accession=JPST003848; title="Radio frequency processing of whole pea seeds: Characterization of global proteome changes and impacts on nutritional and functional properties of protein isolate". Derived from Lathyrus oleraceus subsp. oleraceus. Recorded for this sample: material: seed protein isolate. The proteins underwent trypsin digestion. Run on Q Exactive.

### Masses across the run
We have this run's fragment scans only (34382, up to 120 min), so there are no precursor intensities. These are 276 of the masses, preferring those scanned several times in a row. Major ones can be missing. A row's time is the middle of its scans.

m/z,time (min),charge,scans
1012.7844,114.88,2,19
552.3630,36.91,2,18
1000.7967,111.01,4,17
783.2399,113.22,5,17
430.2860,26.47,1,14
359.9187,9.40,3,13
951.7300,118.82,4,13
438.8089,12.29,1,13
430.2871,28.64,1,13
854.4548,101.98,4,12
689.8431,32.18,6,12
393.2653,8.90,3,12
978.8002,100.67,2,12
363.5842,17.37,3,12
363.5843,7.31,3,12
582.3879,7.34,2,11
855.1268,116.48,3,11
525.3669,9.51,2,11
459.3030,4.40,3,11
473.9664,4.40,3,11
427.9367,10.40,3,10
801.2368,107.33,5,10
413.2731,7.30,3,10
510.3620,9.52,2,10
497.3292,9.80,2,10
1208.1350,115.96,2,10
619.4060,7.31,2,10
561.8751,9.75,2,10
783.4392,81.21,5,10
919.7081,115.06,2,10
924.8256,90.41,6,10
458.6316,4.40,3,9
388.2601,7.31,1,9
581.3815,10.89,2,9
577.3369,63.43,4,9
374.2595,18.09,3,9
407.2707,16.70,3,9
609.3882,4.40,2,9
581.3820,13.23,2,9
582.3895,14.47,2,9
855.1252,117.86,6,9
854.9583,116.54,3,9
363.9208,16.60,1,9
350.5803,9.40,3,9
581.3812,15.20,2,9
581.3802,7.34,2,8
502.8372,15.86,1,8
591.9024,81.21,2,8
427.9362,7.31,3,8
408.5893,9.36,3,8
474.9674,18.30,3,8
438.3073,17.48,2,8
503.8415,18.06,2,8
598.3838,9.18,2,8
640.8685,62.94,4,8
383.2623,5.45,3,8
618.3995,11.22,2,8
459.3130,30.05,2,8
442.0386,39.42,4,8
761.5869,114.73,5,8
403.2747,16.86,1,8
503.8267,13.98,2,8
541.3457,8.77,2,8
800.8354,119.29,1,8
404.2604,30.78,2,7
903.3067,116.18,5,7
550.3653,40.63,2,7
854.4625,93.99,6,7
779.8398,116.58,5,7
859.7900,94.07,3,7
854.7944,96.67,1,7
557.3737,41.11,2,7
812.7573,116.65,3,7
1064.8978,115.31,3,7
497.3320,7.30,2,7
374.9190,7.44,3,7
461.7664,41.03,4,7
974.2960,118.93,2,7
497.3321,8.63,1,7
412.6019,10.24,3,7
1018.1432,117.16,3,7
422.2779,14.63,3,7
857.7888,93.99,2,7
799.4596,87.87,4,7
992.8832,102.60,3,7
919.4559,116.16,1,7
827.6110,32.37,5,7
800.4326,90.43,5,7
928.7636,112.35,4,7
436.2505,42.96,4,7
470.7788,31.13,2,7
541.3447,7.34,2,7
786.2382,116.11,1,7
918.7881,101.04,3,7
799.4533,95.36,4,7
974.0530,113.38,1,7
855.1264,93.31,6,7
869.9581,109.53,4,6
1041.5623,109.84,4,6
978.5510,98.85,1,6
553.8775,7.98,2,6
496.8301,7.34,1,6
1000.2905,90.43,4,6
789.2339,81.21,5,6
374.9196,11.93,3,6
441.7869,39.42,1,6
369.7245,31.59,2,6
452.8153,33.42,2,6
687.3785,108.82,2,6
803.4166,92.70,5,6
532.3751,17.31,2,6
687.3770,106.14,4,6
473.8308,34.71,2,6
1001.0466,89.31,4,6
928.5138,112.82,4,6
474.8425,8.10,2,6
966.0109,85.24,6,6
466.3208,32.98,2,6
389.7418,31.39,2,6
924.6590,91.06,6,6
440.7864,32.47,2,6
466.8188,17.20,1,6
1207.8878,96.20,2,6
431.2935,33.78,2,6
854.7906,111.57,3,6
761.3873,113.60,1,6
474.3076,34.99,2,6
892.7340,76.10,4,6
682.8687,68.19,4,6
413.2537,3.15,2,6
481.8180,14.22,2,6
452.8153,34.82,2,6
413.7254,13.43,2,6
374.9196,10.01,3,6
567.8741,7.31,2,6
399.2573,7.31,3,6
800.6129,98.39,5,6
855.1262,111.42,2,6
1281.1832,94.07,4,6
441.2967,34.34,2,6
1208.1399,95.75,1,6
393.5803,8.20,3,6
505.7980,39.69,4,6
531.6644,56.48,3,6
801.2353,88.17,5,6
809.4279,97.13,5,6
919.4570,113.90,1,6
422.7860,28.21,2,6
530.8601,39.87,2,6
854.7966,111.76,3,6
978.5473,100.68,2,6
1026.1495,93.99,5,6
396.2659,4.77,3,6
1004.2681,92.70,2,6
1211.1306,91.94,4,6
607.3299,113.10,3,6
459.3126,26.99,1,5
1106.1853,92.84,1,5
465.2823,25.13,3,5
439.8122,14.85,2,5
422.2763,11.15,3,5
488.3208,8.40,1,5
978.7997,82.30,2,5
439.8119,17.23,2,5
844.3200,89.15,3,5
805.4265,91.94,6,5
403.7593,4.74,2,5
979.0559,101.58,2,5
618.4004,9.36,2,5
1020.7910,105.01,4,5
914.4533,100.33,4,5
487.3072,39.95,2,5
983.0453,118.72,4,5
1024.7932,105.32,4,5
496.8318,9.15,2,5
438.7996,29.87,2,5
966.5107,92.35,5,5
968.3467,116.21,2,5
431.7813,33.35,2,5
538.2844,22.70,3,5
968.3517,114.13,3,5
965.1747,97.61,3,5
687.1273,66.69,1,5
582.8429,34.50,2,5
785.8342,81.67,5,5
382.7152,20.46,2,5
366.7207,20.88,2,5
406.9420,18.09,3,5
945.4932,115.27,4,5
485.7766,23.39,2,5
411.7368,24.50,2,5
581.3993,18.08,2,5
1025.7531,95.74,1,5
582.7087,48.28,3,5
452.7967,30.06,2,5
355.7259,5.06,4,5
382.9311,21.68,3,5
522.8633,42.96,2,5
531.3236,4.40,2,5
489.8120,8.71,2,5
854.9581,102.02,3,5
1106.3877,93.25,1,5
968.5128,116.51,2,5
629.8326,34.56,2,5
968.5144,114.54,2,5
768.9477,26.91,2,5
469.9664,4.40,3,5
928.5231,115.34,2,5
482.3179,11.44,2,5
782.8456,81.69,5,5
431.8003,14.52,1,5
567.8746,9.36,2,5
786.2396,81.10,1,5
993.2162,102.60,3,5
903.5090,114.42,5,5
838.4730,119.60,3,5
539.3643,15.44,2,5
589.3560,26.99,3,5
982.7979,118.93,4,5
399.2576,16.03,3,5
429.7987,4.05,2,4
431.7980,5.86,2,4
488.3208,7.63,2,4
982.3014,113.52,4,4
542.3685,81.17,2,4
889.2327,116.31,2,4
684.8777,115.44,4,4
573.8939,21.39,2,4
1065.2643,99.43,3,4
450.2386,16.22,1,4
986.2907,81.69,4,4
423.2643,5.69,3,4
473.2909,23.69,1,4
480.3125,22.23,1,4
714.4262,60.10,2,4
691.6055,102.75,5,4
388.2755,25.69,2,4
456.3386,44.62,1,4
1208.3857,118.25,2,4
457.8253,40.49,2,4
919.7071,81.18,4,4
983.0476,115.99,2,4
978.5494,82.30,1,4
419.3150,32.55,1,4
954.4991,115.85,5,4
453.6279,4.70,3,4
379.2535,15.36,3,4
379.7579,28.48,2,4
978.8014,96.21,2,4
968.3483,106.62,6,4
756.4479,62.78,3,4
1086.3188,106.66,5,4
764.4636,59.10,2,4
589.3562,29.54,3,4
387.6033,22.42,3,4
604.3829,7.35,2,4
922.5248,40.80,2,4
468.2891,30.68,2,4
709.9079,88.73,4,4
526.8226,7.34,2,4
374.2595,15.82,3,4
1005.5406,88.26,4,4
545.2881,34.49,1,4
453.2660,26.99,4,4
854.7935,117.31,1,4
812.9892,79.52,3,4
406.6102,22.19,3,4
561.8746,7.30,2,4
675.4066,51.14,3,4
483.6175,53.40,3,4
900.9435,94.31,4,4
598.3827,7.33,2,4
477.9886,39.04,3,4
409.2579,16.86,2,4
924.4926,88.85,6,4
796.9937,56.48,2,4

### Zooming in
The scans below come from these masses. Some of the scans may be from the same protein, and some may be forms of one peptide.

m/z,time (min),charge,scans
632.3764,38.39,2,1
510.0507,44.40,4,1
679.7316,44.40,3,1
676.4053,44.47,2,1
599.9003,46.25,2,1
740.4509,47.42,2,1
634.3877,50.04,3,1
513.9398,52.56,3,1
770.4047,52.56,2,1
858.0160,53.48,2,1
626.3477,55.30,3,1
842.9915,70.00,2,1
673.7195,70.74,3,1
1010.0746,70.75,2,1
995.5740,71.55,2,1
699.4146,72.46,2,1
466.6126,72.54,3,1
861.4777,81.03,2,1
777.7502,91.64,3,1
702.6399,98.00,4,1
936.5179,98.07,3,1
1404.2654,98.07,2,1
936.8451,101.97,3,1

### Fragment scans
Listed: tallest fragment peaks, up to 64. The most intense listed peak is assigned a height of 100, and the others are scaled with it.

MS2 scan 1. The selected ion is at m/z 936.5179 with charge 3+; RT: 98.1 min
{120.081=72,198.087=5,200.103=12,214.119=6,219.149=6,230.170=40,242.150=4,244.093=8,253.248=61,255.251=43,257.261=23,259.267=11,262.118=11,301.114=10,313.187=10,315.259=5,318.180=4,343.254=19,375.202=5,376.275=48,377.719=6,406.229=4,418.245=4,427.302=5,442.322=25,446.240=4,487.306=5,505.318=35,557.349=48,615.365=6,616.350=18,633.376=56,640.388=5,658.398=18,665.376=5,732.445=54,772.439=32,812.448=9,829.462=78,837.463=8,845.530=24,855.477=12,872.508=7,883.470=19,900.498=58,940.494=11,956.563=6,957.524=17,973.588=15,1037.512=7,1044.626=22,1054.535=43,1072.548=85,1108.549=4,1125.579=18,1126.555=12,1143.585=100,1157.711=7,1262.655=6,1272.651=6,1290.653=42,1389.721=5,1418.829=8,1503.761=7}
Hits:
  (tmt)-LVDTNGAGDAFVGGFLAQLVQEK(tmt), probability 99%
From: Adenosine kinase (KIW84_061963, A0A9D5A7P3)
Annotation: 120.08 is F immonium, 200.10 is internal AQ, 214.12 is internal VGG, 230.17 is intact tag, 242.15 is internal QL, 244.09 is internal AGD, 262.12 is internal GGF, 301.11 is internal GAGD, 313.19 is internal LAQ, 315.26 is a1, 318.18 is internal AFV, 343.25 is b1, 375.20 is internal AFVG, 376.28 is y1, 442.32 is b2, 487.31 is y2-H2O, 505.32 is y2, 557.35 is b3, 615.37 is y3-H2O, 616.35 is y3-NH3, 633.38 is y3, 640.39 is b4-H2O, 658.40 is b4, 732.45 is y4, 772.44 is b5, 829.46 is b6, 845.53 is y5, 872.51 is a7, 883.47 is b7-NH3, 900.50 is b7, 940.49 is b8-NH3, 956.56 is y6-NH3, 957.52 is b8, 973.59 is y6, 1044.63 is y7, 1054.54 is b9-H2O, 1072.55 is b9, 1125.58 is b10-H2O, 1126.56 is b10-NH3, 1143.59 is b10, 1157.71 is y8, 1262.66 is a11, 1272.65 is b11-H2O, 1290.65 is b11, 1389.72 is b12, 1418.83 is y11, 1503.76 is b14

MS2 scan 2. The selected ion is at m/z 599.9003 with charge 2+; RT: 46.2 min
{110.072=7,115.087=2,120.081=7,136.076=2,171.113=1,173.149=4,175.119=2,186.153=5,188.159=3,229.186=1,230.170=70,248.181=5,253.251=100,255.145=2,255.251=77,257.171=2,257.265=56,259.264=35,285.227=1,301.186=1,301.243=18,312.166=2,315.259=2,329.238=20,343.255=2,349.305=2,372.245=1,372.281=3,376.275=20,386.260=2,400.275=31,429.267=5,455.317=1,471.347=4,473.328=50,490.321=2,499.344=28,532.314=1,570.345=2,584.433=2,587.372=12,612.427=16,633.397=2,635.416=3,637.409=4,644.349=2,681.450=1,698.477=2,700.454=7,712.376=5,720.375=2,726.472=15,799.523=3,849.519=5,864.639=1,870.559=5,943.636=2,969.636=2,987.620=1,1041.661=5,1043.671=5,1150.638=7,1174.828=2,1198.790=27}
Hits:
  (tmt)-VAVLNPK(tmt), probability 99%
From: transketolase (KIW84_066448, A0A9D4WI64)
Annotation: 230.17 is intact tag, 301.24 is a1, 329.24 is b1, 372.28 is a2, 376.28 is y1, 400.28 is b2, 455.32 is y2-H2O, 471.35 is a3, 473.33 is y2, 499.34 is b3, 570.35 is y3-NH3, 584.43 is a4, 587.37 is y3, 612.43 is b4, 698.48 is a5, 700.45 is y4, 726.47 is b5, 799.52 is y5, 870.56 is y6, 1198.79 is prec

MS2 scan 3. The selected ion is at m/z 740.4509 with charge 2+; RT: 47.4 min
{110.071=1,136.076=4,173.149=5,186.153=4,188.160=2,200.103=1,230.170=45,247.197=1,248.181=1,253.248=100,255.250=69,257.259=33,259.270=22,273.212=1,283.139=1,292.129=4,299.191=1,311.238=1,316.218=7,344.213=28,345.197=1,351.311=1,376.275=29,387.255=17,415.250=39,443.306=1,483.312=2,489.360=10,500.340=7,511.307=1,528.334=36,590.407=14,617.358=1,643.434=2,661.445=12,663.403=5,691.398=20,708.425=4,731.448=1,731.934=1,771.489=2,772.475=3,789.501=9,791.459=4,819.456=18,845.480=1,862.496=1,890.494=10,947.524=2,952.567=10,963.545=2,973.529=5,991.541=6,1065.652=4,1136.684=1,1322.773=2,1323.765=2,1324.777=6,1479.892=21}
Hits:
  (tmt)-NALYQATIK(tmt), probability 99%
From: 26S proteasome regulatory subunit RPN7 (KIW84_041995, A0A9D4XE58)
Annotation: 136.08 is Y immonium, 200.10 is internal QA, 230.17 is intact tag, 292.13 is internal YQ, 316.22 is a1, 344.21 is b1, 376.28 is y1, 387.26 is a2, 415.25 is b2, 489.36 is y2, 500.34 is a3, 511.31 is b3-NH3, 528.33 is b3, 590.41 is y3, 643.43 is y4-H2O, 661.45 is y4, 663.40 is a4, 691.40 is b4, 731.45 is prec-H2O²⁺, 731.93 is prec-NH3²⁺, 771.49 is y5-H2O, 772.48 is y5-NH3, 789.50 is y5, 791.46 is a5, 819.46 is b5, 862.50 is a6, 890.49 is b6, 952.57 is y6, 963.55 is a7, 973.53 is b7-H2O, 991.54 is b7, 1065.65 is y7, 1136.68 is y8, 1479.89 is prec

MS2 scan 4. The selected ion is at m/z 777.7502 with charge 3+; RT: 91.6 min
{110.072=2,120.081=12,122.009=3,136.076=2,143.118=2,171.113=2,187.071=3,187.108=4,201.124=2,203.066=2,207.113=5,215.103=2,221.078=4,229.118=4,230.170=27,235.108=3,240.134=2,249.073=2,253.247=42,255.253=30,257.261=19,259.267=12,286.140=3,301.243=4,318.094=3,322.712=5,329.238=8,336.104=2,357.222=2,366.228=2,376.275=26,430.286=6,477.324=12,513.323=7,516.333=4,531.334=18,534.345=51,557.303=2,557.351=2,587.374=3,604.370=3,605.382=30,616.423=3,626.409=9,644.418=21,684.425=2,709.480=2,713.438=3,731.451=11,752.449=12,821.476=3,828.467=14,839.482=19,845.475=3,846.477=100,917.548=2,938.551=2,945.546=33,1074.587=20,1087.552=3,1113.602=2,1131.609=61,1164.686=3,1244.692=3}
Hits:
  [+229.1629]-VTTLSDVEGLC[+45.9877]VSFAGTK[+229.1629], probability 90%
From: Galactokinase (KIW84_040829, A0A9D5AQB7)
Annotation: 120.08 is F immonium, 143.12 is internal GL-CO, 171.11 is internal GL, 187.07 is internal EG, 187.11 is internal VS, 201.12 is internal LS, 203.07 is internal SD, 207.11 is internal SF-CO, 215.10 is internal DV, 221.08 is internal C[+45.9877]V-CO, 229.12 is internal VE, 230.17 is intact tag, 235.11 is internal SF, 249.07 is internal C[+45.9877]V, 286.14 is internal VEG, 301.24 is a1, 318.09 is internal C[+45.9877]VS-H2O, 329.24 is b1, 336.10 is internal C[+45.9877]VS, 376.28 is y1, 430.29 is b2, 477.32 is y2, 513.32 is b3-H2O, 516.33 is y3-H2O, 531.33 is b3, 534.35 is y3, 587.37 is y4-H2O, 605.38 is y4, 616.42 is a4, 626.41 is b4-H2O, 644.42 is b4, 713.44 is b5-H2O, 731.45 is b5, 752.45 is y5, 821.48 is y6-H2O, 828.47 is b6-H2O, 839.48 is y6, 846.48 is b6, 917.55 is a7, 938.55 is y7, 945.55 is b7, 1074.59 is b8, 1087.55 is y8, 1113.60 is b9-H2O, 1131.61 is b9, 1244.69 is b10

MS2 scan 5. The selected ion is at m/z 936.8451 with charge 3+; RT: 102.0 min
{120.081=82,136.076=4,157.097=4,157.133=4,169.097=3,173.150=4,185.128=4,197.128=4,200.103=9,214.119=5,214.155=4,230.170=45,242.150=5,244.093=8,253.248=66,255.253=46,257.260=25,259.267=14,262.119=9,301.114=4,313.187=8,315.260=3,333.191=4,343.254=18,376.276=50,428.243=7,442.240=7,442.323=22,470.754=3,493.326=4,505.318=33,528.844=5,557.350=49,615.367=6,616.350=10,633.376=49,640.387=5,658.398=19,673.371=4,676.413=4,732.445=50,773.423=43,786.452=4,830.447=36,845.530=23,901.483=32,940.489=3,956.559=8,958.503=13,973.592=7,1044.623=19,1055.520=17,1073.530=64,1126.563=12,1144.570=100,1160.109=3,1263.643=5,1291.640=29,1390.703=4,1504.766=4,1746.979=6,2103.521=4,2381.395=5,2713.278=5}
Relative to scan 1, this peptide measures about 0.98 Da heavier. Shared peaks include scan 1's b4, y1, y2, y3, y4, y5, y6 and y7. Shifted by that mass: scan 1's b5 to 773.42, b6 to 830.45, b7 to 901.48, b8 to 958.50, b9 to 1073.53.
Hits:
  (tmt)-LVDTN(deam)GAGDAFVGGFLAQLVQEK(tmt), probability 99%
From: Adenosine kinase (KIW84_061963, A0A9D5A7P3)
Annotation: 120.08 is F immonium, 157.10 is internal VG, 157.13 is internal LA-CO, 185.13 is internal LA, 200.10 is internal AQ, 214.12 is internal VGG, 214.16 is internal QL-CO, 230.17 is intact tag, 242.15 is internal QL, 244.09 is internal N(deam)GA, 262.12 is internal GGF, 301.11 is internal N(deam)GAG, 313.19 is internal LAQ, 315.26 is a1, 343.25 is b1, 376.28 is y1, 442.32 is b2, 505.32 is y2, 557.35 is b3, 615.37 is y3-H2O, 616.35 is y3-NH3, 633.38 is y3, 640.39 is b4-H2O, 658.40 is b4, 732.45 is y4, 773.42 is b5, 830.45 is b6, 845.53 is y5, 901.48 is b7, 940.49 is b8-H2O, 956.56 is y6-NH3, 958.50 is b8, 973.59 is y6, 1044.62 is y7, 1055.52 is b9-H2O, 1073.53 is b9, 1126.56 is b10-H2O, 1144.57 is b10, 1263.64 is a11, 1291.64 is b11, 1390.70 is b12

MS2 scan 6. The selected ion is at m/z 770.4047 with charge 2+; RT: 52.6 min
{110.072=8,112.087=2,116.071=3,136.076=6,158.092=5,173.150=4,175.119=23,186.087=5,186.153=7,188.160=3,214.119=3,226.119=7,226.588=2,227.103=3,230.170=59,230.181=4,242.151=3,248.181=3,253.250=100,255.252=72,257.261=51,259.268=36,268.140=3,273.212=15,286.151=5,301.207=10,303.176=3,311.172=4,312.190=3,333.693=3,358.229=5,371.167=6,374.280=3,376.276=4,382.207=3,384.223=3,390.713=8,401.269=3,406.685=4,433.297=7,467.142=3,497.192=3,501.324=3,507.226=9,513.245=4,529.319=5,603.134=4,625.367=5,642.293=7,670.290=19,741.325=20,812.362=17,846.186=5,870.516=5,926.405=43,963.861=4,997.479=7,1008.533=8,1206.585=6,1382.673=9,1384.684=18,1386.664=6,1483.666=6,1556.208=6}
Hits:
  [+229.1629]-AGC[+45.9877]YAANVVIQR, probability 90%
From: Adenosine kinase (KIW84_061963, A0A9D5A7P3)
Annotation: 112.09 is R-NH3 immonium, 136.08 is Y immonium, 158.09 is y1-NH3, 175.12 is y1, 230.17 is intact tag, 273.21 is a1, 286.15 is y2-NH3, 301.21 is b1, 303.18 is y2, 358.23 is b2, 384.22 is internal ANVV, 507.23 is b3, 642.29 is a4, 670.29 is b4, 741.33 is b5, 812.36 is b6, 870.52 is y8, 926.41 is b7

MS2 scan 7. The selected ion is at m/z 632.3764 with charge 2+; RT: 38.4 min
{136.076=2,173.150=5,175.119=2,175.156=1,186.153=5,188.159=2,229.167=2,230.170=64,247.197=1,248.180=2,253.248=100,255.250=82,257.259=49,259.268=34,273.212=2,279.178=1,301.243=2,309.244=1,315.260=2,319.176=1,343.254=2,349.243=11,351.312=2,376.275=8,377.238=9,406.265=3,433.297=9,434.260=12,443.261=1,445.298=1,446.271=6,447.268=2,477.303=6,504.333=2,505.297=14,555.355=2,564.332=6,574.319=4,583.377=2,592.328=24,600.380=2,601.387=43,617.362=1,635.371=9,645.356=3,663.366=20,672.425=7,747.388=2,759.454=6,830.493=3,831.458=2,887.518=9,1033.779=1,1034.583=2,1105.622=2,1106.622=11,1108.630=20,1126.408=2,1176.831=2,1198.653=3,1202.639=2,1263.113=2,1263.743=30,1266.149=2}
Hits:
  (tmt)-FGASAPAGK(tmt), probability 99%
From: transketolase (KIW84_066448, A0A9D4WI64)
Annotation: 230.17 is intact tag, 349.24 is a1, 376.28 is y1, 377.24 is b1, 406.27 is a2, 433.30 is y2, 434.26 is b2, 477.30 is a3, 504.33 is y3, 505.30 is b3, 564.33 is a4, 574.32 is b4-H2O, 583.38 is y4-H2O, 592.33 is b4, 601.39 is y4, 635.37 is a5, 645.36 is b5-H2O, 663.37 is b5, 672.43 is y5, 759.45 is y6, 830.49 is y7, 831.46 is b7, 887.52 is y8, 1263.74 is prec

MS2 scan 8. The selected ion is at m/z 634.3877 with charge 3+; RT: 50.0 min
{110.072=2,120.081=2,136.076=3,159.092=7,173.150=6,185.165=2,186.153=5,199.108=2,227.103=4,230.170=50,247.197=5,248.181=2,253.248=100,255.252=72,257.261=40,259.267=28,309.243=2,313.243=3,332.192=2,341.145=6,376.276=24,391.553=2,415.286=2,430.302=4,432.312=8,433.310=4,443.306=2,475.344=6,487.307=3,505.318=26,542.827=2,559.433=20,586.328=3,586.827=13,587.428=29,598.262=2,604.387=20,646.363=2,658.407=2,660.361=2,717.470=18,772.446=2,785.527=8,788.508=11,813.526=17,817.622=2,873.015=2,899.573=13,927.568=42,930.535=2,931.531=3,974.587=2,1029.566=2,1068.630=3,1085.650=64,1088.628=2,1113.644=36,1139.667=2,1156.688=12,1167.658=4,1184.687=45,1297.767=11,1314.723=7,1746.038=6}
Hits:
  (tmt)-K(tmt)PENWALVEK(tmt), probability 99%
From: Adenosine kinase (KIW84_061963, A0A9D5A7P3)
Annotation: 159.09 is W immonium, 230.17 is intact tag, 341.15 is internal PEN, 376.28 is y1, 487.31 is y2-H2O, 505.32 is y2, 559.43 is a1, 587.43 is b1, 598.26 is internal PENWA, 604.39 is y3, 717.47 is y4, 785.53 is a3, 788.51 is y5, 813.53 is b3, 899.57 is a4, 927.57 is b4, 974.59 is y6, 1085.65 is a5, 1088.63 is y7, 1113.64 is b5, 1156.69 is a6, 1167.66 is b6-NH3, 1184.69 is b6, 1297.77 is b7, 1314.72 is y9

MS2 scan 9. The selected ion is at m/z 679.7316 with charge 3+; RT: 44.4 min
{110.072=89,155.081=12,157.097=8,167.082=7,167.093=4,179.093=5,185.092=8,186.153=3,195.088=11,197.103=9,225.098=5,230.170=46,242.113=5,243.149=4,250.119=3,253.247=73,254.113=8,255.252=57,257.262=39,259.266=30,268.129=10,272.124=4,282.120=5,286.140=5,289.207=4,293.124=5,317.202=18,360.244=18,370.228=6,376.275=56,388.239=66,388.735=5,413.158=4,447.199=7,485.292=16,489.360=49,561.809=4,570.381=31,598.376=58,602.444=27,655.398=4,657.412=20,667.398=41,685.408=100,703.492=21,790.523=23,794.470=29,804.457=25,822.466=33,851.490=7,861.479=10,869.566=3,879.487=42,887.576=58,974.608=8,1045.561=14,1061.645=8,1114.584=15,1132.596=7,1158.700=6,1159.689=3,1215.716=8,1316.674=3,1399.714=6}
Hits:
  (tmt)-SAPISHGPSSPSTLLK(tmt), probability 99%
From: Ubiquitin carboxyl-terminal hydrolase (KIW84_042275, A0A9D4XC05)
Annotation: 110.07 is H immonium, 155.08 is internal GP, 157.10 is internal PS-CO, 167.08 is internal PS-H2O, 167.09 is internal HG-CO, 185.09 is internal PS, 195.09 is internal HG, 197.10 is internal SH-CO, 225.10 is internal SH, 230.17 is intact tag, 242.11 is internal GPS, 254.11 is internal PSS-H2O, 268.13 is internal PST-H2O, 272.12 is internal PSS, 282.12 is internal SHG, 286.14 is internal PST, 289.21 is a1, 317.20 is b1, 360.24 is a2, 370.23 is b2-H2O, 376.28 is y1, 388.24 is b2, 485.29 is b3, 489.36 is y2, 570.38 is a4, 598.38 is b4, 602.44 is y3, 657.41 is a5, 667.40 is b5-H2O, 685.41 is b5, 703.49 is y4, 790.52 is y5, 794.47 is a6, 804.46 is b6-H2O, 822.47 is b6, 851.49 is a7, 861.48 is b7-H2O, 869.57 is y6-H2O, 879.49 is b7, 887.58 is y6, 974.61 is y7, 1045.56 is b9-H2O, 1061.65 is y8, 1132.60 is b10-H2O, 1158.70 is y9, 1215.72 is y10, 1316.67 is b12-H2O

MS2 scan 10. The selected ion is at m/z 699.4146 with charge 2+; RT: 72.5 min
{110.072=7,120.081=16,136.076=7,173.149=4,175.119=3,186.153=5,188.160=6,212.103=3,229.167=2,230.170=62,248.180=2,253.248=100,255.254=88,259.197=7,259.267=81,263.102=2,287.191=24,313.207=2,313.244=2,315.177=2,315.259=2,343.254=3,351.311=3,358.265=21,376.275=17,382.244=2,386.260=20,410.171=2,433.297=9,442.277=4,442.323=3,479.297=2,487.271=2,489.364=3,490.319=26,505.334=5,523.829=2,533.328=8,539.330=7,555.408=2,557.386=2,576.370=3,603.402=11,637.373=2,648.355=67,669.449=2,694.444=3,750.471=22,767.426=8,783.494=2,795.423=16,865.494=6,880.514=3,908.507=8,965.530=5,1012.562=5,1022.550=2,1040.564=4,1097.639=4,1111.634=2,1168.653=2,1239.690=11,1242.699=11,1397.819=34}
Hits:
  (tmt)-GVFDFLGGK(tmt), probability 99%
From: Dehydrin (KIW84_050139, A0A9D5AE83)
Annotation: 120.08 is F immonium, 230.17 is intact tag, 259.20 is a1, 287.19 is b1, 358.27 is a2, 376.28 is y1, 386.26 is b2, 410.17 is internal FDF, 433.30 is y2, 490.32 is y3, 505.33 is a3, 533.33 is b3, 603.40 is y4, 648.36 is b4, 750.47 is y5, 767.43 is a5, 795.42 is b5, 865.49 is y6, 880.51 is a6, 908.51 is b6, 965.53 is b7, 1012.56 is y7, 1022.55 is b8, 1111.63 is y8, 1397.82 is prec

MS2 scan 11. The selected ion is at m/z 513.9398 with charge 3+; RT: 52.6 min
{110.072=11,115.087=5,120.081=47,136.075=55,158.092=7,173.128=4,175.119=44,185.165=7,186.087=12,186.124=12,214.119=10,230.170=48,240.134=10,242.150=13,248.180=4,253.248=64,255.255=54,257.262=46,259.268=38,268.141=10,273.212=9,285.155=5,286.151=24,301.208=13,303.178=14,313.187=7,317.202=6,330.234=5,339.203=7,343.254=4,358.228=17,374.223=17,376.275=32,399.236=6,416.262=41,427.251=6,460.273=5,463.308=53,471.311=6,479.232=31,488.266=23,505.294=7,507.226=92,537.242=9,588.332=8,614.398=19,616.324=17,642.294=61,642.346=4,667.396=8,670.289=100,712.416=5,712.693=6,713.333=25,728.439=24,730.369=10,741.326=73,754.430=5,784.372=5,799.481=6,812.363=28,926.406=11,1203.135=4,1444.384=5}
Same neutral mass as scan 6, in a different charge state and at about the same time. Recurring here: scan 6's b2, b3, b4, b5, b6, b7, y1 and y2.
Hits:
  [+229.1629]-AGC[+45.9877]YAANVVIQR, probability 90%
From: Adenosine kinase (KIW84_061963, A0A9D5A7P3)
Annotation: 136.08 is Y immonium, 158.09 is y1-NH3, 175.12 is y1, 186.09 is internal AN, 186.12 is internal NV-CO, 214.12 is internal NV, 230.17 is intact tag, 242.15 is internal IQ, 273.21 is a1, 285.16 is internal ANV, 286.15 is y2-NH3, 301.21 is b1, 303.18 is y2, 313.19 is internal NVV, 330.23 is a2, 358.23 is b2, 399.24 is y3-NH3, 416.26 is y3, 427.25 is y8-NH3²⁺, 479.23 is a3, 507.23 is b3, 614.40 is y5, 642.29 is a4, 670.29 is b4, 713.33 is a5, 728.44 is y6, 741.33 is b5, 784.37 is a6, 799.48 is y7, 812.36 is b6, 926.41 is b7

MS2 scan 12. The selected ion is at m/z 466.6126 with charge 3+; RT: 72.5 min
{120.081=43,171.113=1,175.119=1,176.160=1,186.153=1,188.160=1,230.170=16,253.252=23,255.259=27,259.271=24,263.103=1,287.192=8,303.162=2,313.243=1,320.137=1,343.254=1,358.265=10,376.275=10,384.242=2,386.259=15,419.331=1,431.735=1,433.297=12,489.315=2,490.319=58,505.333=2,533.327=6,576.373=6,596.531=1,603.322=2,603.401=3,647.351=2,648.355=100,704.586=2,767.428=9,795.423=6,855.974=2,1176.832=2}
The same neutral mass as scan 10, in a different charge state and at about the same time. Shared peaks include scan 10's b2, b3, b4, b5, y1, y2, y3 and y4.
Hits:
  (tmt)-GVFDFLGGK(tmt), probability 99%
From: Dehydrin (KIW84_050139, A0A9D5AE83)
Annotation: 120.08 is F immonium, 171.11 is internal LG, 230.17 is intact tag, 263.10 is internal FD, 287.19 is b1, 358.27 is a2, 376.28 is y1, 386.26 is b2, 433.30 is y2, 490.32 is y3, 505.33 is a3, 533.33 is b3, 603.40 is y4, 648.36 is b4, 767.43 is a5, 795.42 is b5

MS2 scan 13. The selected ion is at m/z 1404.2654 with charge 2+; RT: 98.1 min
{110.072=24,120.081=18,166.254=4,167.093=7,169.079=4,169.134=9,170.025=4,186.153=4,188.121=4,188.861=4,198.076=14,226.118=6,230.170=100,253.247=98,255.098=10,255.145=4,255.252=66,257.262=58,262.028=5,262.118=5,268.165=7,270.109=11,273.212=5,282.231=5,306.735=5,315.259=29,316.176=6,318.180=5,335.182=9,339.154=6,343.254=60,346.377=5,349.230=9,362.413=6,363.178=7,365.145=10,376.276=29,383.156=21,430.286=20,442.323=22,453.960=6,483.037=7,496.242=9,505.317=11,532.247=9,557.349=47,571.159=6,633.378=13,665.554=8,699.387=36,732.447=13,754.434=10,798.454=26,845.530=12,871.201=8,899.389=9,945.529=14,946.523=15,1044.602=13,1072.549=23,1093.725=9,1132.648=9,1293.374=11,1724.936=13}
Same neutral mass as scan 1, at another charge and at about the same time. Recurring here: scan 1's b2, b3, b9, y1, y2, y3, y4 and y5.
Hits:
  (tmt)-LVDTNGAGDAFVGGFLAQLVQEK(tmt), probability 90%
From: Adenosine kinase (KIW84_061963, A0A9D5A7P3)
Annotation: 120.08 is F immonium, 230.17 is intact tag, 262.12 is internal GGF, 315.26 is a1, 318.18 is internal AFV, 343.25 is b1, 376.28 is y1, 442.32 is b2, 505.32 is y2, 557.35 is b3, 633.38 is y3, 732.45 is y4, 754.43 is b5-H2O, 845.53 is y5, 1072.55 is b9

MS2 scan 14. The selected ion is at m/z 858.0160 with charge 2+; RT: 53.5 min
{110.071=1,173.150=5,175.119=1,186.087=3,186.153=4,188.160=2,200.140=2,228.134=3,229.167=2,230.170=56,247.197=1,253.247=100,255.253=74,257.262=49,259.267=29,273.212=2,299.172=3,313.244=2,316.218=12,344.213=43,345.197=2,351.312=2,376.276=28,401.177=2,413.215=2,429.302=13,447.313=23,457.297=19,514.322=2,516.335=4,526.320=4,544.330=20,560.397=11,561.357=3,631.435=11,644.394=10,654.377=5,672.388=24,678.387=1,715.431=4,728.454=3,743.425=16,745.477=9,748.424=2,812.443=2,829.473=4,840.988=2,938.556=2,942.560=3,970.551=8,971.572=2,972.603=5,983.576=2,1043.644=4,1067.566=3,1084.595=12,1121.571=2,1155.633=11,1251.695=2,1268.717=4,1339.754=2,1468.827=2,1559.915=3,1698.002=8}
Hits:
  (tmt)-NLSQANLNALAK(tmt), probability 99%
From: transketolase (KIW84_066448, A0A9D4WI64)
Annotation: 186.09 is internal AN, 200.14 is internal NL-CO, 228.13 is internal NL, 230.17 is intact tag, 299.17 is internal ANL, 316.22 is a1, 344.21 is b1, 376.28 is y1, 401.18 is internal SQAN, 413.22 is internal ANLN, 429.30 is a2, 447.31 is y2, 457.30 is b2, 516.34 is a3, 526.32 is b3-H2O, 544.33 is b3, 560.40 is y3, 631.44 is y4, 644.39 is a4, 654.38 is b4-H2O, 672.39 is b4, 715.43 is a5, 728.45 is y5-NH3, 743.43 is b5, 745.48 is y5, 942.56 is a7, 970.55 is b7, 972.60 is y7, 1043.64 is y8, 1067.57 is b8-NH3, 1084.60 is b8, 1155.63 is b9, 1251.70 is b10-NH3, 1268.72 is b10, 1339.75 is b11

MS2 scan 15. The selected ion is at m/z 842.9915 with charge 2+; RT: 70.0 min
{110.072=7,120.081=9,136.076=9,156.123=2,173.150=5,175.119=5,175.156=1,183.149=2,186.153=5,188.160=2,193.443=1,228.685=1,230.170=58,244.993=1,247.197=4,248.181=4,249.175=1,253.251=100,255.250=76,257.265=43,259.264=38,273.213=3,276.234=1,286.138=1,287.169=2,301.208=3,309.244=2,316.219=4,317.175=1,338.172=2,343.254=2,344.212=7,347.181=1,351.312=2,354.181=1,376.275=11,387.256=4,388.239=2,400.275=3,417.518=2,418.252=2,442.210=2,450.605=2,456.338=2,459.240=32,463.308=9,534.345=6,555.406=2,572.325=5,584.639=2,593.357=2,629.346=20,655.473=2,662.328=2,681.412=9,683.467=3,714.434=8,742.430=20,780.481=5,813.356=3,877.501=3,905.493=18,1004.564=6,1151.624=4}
Hits:
  (tmt)-NDLGLYVFASK(tmt), probability 99%
From: Galactokinase (KIW84_040829, A0A9D5AQB7)
Annotation: 120.08 is F immonium, 136.08 is Y immonium, 230.17 is intact tag, 286.14 is internal DLG, 316.22 is a1, 344.21 is b1, 376.28 is y1, 442.21 is b2-NH3, 459.24 is b2, 463.31 is y2, 534.35 is y3, 572.33 is b3, 629.35 is b4, 681.41 is y4, 714.43 is a5, 742.43 is b5, 780.48 is y5, 877.50 is a6, 905.49 is b6, 1004.56 is b7, 1151.62 is b8

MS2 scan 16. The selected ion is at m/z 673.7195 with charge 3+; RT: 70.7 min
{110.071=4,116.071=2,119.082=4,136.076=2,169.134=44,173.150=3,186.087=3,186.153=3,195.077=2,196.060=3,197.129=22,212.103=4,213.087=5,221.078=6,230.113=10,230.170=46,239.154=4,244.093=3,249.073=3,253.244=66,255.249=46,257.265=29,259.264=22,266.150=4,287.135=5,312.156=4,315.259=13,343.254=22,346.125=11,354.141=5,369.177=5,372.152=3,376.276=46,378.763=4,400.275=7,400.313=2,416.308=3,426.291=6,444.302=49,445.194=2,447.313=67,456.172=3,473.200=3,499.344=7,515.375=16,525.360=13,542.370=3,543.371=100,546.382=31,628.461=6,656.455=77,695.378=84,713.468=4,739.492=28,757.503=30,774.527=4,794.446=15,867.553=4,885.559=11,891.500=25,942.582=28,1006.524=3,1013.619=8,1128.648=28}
Hits:
  [+229.1629]-ITVITQGADPVC[+45.9877]VAK[+229.1629], probability 90%
From: Adenosine kinase (KIW84_061963, A0A9D5A7P3)
Annotation: 169.13 is internal PV-CO, 186.09 is internal QG, 197.13 is internal PV, 212.10 is internal TQ-H2O, 213.09 is internal DP, 221.08 is internal VC[+45.9877]-CO, 230.11 is internal TQ, 230.17 is intact tag, 244.09 is internal GAD, 249.07 is internal VC[+45.9877], 287.14 is internal TQG, 312.16 is internal DPV, 315.26 is a1, 343.25 is b1, 346.13 is internal PVC[+45.9877], 372.15 is internal QGAD, 376.28 is y1, 416.31 is a2, 426.29 is b2-H2O, 444.30 is b2, 445.19 is internal PVC[+45.9877]V, 447.31 is y2, 515.38 is a3, 525.36 is b3-H2O, 543.37 is b3, 546.38 is y3, 628.46 is a4, 656.46 is b4, 695.38 is y4, 739.49 is b5-H2O, 757.50 is b5, 794.45 is y5, 867.55 is b6-H2O, 885.56 is b6, 891.50 is y6, 942.58 is b7, 1006.52 is y7, 1013.62 is b8, 1128.65 is b9

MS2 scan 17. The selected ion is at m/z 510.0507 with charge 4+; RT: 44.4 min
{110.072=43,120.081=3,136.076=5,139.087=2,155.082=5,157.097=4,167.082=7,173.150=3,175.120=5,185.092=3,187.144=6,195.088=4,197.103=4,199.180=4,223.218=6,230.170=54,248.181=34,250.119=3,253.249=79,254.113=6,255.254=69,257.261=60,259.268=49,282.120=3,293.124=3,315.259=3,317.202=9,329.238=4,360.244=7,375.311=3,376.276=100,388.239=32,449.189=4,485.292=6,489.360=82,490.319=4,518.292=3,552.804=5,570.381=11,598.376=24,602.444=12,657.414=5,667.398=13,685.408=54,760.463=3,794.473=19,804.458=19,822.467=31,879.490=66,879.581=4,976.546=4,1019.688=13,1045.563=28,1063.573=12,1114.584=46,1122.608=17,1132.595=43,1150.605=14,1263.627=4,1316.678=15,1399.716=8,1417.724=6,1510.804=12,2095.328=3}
The same neutral mass as scan 9, at another charge and at about the same time. Recurring here: scan 9's b3, b4, b5, b6, b7, y1, y2 and y3.
Hits:
  (tmt)-SAPISHGPSSPSTLLK(tmt), probability 99%
From: Ubiquitin carboxyl-terminal hydrolase (KIW84_042275, A0A9D4XC05)
Annotation: 110.07 is H immonium, 155.08 is internal GP, 157.10 is internal PS-CO, 167.08 is internal PS-H2O, 185.09 is internal PS, 195.09 is internal HG, 230.17 is intact tag, 282.12 is internal SHG, 317.20 is b1, 360.24 is a2, 376.28 is y1, 388.24 is b2, 485.29 is b3, 489.36 is y2, 570.38 is a4, 598.38 is b4, 602.44 is y3, 657.41 is a5, 667.40 is b5-H2O, 685.41 is b5, 794.47 is a6, 804.46 is b6-H2O, 822.47 is b6, 879.49 is b7, 976.55 is b8, 1045.56 is b9-H2O, 1063.57 is b9, 1122.61 is a10, 1132.60 is b10-H2O, 1150.61 is b10, 1316.68 is b12-H2O, 1417.72 is b13-H2O

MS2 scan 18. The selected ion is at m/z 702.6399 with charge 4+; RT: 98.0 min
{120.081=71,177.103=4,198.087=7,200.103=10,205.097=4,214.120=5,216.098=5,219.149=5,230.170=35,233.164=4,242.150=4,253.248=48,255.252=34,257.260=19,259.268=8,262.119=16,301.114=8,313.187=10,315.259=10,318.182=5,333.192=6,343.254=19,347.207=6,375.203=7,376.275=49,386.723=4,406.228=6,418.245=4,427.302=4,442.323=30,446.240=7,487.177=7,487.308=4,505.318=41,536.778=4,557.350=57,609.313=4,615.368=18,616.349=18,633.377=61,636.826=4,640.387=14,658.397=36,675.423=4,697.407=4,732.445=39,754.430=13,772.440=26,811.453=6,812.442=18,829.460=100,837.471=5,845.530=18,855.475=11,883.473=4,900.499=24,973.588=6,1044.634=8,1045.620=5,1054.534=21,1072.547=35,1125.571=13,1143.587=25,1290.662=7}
Same neutral mass as scan 1, at another charge and at about the same time. The peaks in common include scan 1's b11, y1, y2, y3, y4, y5, y6 and y7.
Hits:
  (tmt)-LVDTNGAGDAFVGGFLAQLVQEK(tmt), probability 99%
From: Adenosine kinase (KIW84_061963, A0A9D5A7P3)
Annotation: 120.08 is F immonium, 177.10 is internal GF-CO, 198.09 is internal TN-H2O, 200.10 is internal AQ, 205.10 is internal GF, 214.12 is internal VGG, 216.10 is internal TN, 230.17 is intact tag, 242.15 is internal QL, 262.12 is internal GGF, 301.11 is internal GAGD, 313.19 is internal LAQ, 315.26 is a1, 318.18 is internal AFV, 343.25 is b1, 375.20 is internal AFVG, 376.28 is y1, 442.32 is b2, 487.31 is y2-H2O, 505.32 is y2, 557.35 is b3, 615.37 is y3-H2O, 616.35 is y3-NH3, 633.38 is y3, 640.39 is b4-H2O, 658.40 is b4, 732.45 is y4, 754.43 is b5-H2O, 772.44 is b5, 811.45 is b6-H2O, 812.44 is b6-NH3, 829.46 is b6, 845.53 is y5, 883.47 is b7-NH3, 900.50 is b7, 973.59 is y6, 1044.63 is y7, 1054.53 is b9-H2O, 1072.55 is b9, 1125.57 is b10-H2O, 1143.59 is b10, 1290.66 is b11

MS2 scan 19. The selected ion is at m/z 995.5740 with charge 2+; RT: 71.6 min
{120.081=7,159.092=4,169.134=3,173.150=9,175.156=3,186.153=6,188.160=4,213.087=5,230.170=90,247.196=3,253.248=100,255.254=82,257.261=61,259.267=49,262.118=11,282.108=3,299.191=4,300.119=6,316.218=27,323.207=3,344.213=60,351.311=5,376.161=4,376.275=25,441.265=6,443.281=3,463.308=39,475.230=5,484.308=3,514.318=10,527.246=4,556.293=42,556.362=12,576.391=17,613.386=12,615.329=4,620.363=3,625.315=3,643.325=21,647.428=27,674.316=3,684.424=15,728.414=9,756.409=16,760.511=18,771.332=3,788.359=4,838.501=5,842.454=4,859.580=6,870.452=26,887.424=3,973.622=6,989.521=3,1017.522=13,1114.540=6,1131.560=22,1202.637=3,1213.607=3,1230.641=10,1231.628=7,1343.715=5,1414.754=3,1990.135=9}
Hits:
  (tmt)-NPDSLNFNVIAISK(tmt), probability 99%
From: Ubiquitin carboxyl-terminal hydrolase (KIW84_042275, A0A9D4XC05)
Annotation: 120.08 is F immonium, 213.09 is internal PD, 230.17 is intact tag, 262.12 is internal NF, 282.11 is internal PDS-H2O, 300.12 is internal PDS, 316.22 is a1, 344.21 is b1, 376.16 is internal NFN, 376.28 is y1, 441.27 is b2, 463.31 is y2, 475.23 is internal NFNV, 527.25 is internal PDSLN, 556.29 is b3, 576.39 is y3, 615.33 is a4, 625.32 is b4-H2O, 643.33 is b4, 647.43 is y4, 674.32 is internal PDSLNF, 728.41 is a5, 756.41 is b5, 760.51 is y5, 842.45 is a6, 859.58 is y6, 870.45 is b6, 973.62 is y7, 989.52 is a7, 1017.52 is b7, 1114.54 is b8-NH3, 1131.56 is b8, 1202.64 is a9, 1213.61 is b9-NH3, 1230.64 is b9, 1343.72 is b10, 1414.75 is b11, 1990.14 is prec

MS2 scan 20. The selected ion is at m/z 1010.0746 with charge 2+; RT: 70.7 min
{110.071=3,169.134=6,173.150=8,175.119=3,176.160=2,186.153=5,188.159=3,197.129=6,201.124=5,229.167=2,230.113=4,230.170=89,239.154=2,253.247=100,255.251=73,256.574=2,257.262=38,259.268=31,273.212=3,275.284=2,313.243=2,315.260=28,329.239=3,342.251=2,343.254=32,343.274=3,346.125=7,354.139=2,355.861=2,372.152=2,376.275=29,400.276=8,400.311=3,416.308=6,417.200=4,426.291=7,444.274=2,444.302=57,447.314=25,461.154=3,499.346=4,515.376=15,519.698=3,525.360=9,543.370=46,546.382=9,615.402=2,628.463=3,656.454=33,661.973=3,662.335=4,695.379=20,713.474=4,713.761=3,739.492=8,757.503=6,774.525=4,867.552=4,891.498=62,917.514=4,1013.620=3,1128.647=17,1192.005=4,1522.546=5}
Same neutral mass as scan 16, at another charge and at about the same time. The peaks in common include scan 16's b5, b8, b9, y1, y2, y3, y4 and y6.
Hits:
  [+229.1629]-ITVITQGADPVC[+45.9877]VAK[+229.1629], probability 90%
From: Adenosine kinase (KIW84_061963, A0A9D5A7P3)
Annotation: 169.13 is internal PV-CO, 197.13 is internal PV, 201.12 is internal TV, 230.11 is internal TQ, 230.17 is intact tag, 315.26 is a1, 343.25 is b1, 346.13 is internal PVC[+45.9877], 372.15 is internal QGAD, 376.28 is y1, 416.31 is a2, 426.29 is b2-H2O, 444.30 is b2, 447.31 is y2, 461.15 is internal DPVC[+45.9877], 515.38 is a3, 525.36 is b3-H2O, 543.37 is b3, 546.38 is y3, 628.46 is a4, 656.45 is b4, 695.38 is y4, 739.49 is b5-H2O, 757.50 is b5, 867.55 is b6-H2O, 891.50 is y6, 1013.62 is b8, 1128.65 is b9

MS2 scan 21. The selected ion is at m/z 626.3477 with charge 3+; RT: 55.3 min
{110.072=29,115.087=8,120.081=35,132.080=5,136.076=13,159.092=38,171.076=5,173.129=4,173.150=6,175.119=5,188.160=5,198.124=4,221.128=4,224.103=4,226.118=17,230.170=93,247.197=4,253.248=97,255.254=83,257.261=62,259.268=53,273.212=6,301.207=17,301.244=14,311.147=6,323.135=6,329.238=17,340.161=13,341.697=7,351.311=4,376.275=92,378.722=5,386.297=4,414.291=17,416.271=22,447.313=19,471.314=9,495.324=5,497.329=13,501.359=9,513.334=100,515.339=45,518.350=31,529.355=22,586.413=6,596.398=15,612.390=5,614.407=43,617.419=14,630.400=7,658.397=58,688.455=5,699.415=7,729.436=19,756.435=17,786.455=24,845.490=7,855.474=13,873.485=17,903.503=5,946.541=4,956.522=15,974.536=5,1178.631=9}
Hits:
  (tmt)-VSIEAGSTFGWHK(tmt), probability 99%
From: transketolase (KIW84_066448, A0A9D4WI64)
Annotation: 110.07 is H immonium, 120.08 is F immonium, 159.09 is W immonium, 230.17 is intact tag, 301.24 is a1, 329.24 is b1, 341.70 is y3-NH3²⁺, 376.28 is y1, 378.72 is y4²⁺, 416.27 is b2, 495.32 is y2-H2O, 501.36 is a3, 513.33 is y2, 529.36 is b3, 630.40 is a4, 658.40 is b4, 699.42 is y3, 729.44 is b5, 756.44 is y4, 786.46 is b6, 845.49 is a7, 855.47 is b7-H2O, 873.49 is b7, 903.50 is y5, 946.54 is a8, 956.52 is b8-H2O, 974.54 is b8, 1178.63 is b10

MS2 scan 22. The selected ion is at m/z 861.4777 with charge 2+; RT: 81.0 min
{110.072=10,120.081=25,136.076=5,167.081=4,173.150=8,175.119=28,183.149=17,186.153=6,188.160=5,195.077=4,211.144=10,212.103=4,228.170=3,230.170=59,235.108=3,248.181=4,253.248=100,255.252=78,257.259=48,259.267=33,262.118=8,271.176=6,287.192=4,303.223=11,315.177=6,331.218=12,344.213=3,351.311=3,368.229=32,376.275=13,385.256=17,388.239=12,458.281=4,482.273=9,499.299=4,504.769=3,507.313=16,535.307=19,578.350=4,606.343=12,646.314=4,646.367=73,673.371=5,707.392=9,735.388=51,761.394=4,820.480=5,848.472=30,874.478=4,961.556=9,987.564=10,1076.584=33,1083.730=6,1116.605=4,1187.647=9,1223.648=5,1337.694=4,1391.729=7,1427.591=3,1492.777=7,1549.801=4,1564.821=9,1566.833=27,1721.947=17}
Hits:
  (tmt)-TGFAELIDFNPIR, probability 99%
From: Galactokinase (KIW84_040829, A0A9D5AQB7)
Annotation: 120.08 is F immonium, 175.12 is y1, 183.15 is internal PI-CO, 211.14 is internal PI, 212.10 is internal NP, 230.17 is intact tag, 262.12 is internal FN, 271.18 is y2-NH3, 303.22 is a1, 331.22 is b1, 368.23 is y3-NH3, 385.26 is y3, 388.24 is b2, 482.27 is y4-NH3, 499.30 is y4, 507.31 is a3, 535.31 is b3, 578.35 is a4, 606.34 is b4, 646.37 is y5, 707.39 is a5, 735.39 is b5, 761.39 is y6, 820.48 is a6, 848.47 is b6, 874.48 is y7, 961.56 is b7, 987.56 is y8, 1076.58 is b8, 1116.61 is y9, 1187.65 is y10, 1223.65 is b9, 1337.69 is b10, 1391.73 is y12, 1721.95 is prec

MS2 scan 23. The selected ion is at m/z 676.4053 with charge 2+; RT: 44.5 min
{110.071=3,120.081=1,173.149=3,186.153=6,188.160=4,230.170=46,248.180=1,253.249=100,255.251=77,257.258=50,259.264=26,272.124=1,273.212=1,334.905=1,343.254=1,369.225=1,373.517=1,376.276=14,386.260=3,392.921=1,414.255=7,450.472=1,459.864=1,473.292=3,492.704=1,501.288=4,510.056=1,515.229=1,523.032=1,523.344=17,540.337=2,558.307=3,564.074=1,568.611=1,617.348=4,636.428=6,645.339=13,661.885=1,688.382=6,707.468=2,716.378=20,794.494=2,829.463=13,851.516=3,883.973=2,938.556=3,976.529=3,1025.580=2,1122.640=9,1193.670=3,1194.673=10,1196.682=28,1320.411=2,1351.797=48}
Hits:
  (tmt)-PSSGSAIFK(tmt), probability 99%
From: Galactokinase (KIW84_040829, A0A9D5AQB7)
Annotation: 120.08 is F immonium, 230.17 is intact tag, 376.28 is y1, 386.26 is a2, 414.26 is b2, 473.29 is a3, 501.29 is b3, 523.34 is y2, 558.31 is b4, 617.35 is a5, 636.43 is y3, 645.34 is b5, 688.38 is a6, 707.47 is y4, 716.38 is b6, 794.49 is y5, 829.46 is b7, 851.52 is y6, 938.56 is y7, 976.53 is b8, 1025.58 is y8, 1351.80 is prec

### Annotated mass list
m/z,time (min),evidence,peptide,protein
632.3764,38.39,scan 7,(tmt)-FGASAPAGK(tmt),transketolase (A0A9D4WI64)
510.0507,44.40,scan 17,(tmt)-SAPISHGPSSPSTLLK(tmt),Ubiquitin carboxyl-terminal hydrolase (A0A9D4XC05)
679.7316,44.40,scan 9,(tmt)-SAPISHGPSSPSTLLK(tmt),Ubiquitin carboxyl-terminal hydrolase (A0A9D4XC05)
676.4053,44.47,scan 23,(tmt)-PSSGSAIFK(tmt),Galactokinase (A0A9D5AQB7)
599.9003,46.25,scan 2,(tmt)-VAVLNPK(tmt),transketolase (A0A9D4WI64)
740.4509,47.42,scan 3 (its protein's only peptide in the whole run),(tmt)-NALYQATIK(tmt),26S proteasome regulatory subunit RPN7 (A0A9D4XE58) (rests on one peptide)
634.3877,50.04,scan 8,(tmt)-K(tmt)PENWALVEK(tmt),Adenosine kinase (A0A9D5A7P3)
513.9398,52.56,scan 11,[+229.1629]-AGC[+45.9877]YAANVVIQR,Adenosine kinase (A0A9D5A7P3)
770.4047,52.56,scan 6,[+229.1629]-AGC[+45.9877]YAANVVIQR,Adenosine kinase (A0A9D5A7P3)
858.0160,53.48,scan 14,(tmt)-NLSQANLNALAK(tmt),transketolase (A0A9D4WI64)
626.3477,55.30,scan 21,(tmt)-VSIEAGSTFGWHK(tmt),transketolase (A0A9D4WI64)
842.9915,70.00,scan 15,(tmt)-NDLGLYVFASK(tmt),Galactokinase (A0A9D5AQB7)
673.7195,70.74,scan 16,[+229.1629]-ITVITQGADPVC[+45.9877]VAK[+229.1629],Adenosine kinase (A0A9D5A7P3)
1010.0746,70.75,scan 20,[+229.1629]-ITVITQGADPVC[+45.9877]VAK[+229.1629],Adenosine kinase (A0A9D5A7P3)
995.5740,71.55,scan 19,(tmt)-NPDSLNFNVIAISK(tmt),Ubiquitin carboxyl-terminal hydrolase (A0A9D4XC05)
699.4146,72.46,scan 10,(tmt)-GVFDFLGGK(tmt),Dehydrin (A0A9D5AE83)
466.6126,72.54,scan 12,(tmt)-GVFDFLGGK(tmt),Dehydrin (A0A9D5AE83)
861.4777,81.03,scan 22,(tmt)-TGFAELIDFNPIR,Galactokinase (A0A9D5AQB7)
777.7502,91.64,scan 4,[+229.1629]-VTTLSDVEGLC[+45.9877]VSFAGTK[+229.1629],Galactokinase (A0A9D5AQB7)
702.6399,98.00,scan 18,(tmt)-LVDTNGAGDAFVGGFLAQLVQEK(tmt),Adenosine kinase (A0A9D5A7P3)
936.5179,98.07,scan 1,(tmt)-LVDTNGAGDAFVGGFLAQLVQEK(tmt),Adenosine kinase (A0A9D5A7P3)
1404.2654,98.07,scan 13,(tmt)-LVDTNGAGDAFVGGFLAQLVQEK(tmt),Adenosine kinase (A0A9D5A7P3)
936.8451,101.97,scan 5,(tmt)-LVDTN(deam)GAGDAFVGGFLAQLVQEK(tmt),Adenosine kinase (A0A9D5A7P3)

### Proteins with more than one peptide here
- Scans 1, 5, 6, 8, 11, 13, 16, 18 and 20: 4 peptides of Adenosine kinase (KIW84_061963, A0A9D5A7P3). These scans cover residues 148-157, 257-271, 288-310 and 318-329 of its 341 residues.
- Scans 2, 7, 14 and 21: 4 peptides of transketolase (KIW84_066448, A0A9D4WI64). These scans cover residues 430-441, 578-584, 682-694 and 708-716 of its 739 residues.
- Scans 4, 15, 22 and 23: 4 peptides of Galactokinase (KIW84_040829, A0A9D5AQB7). These scans cover residues 220-232, 292-309 and 477-496 of its 497 residues.
- Scans 9, 17 and 19: 2 peptides of Ubiquitin carboxyl-terminal hydrolase (KIW84_042275, A0A9D4XC05). These scans cover residues 184-199 and 212-225 of its 227 residues.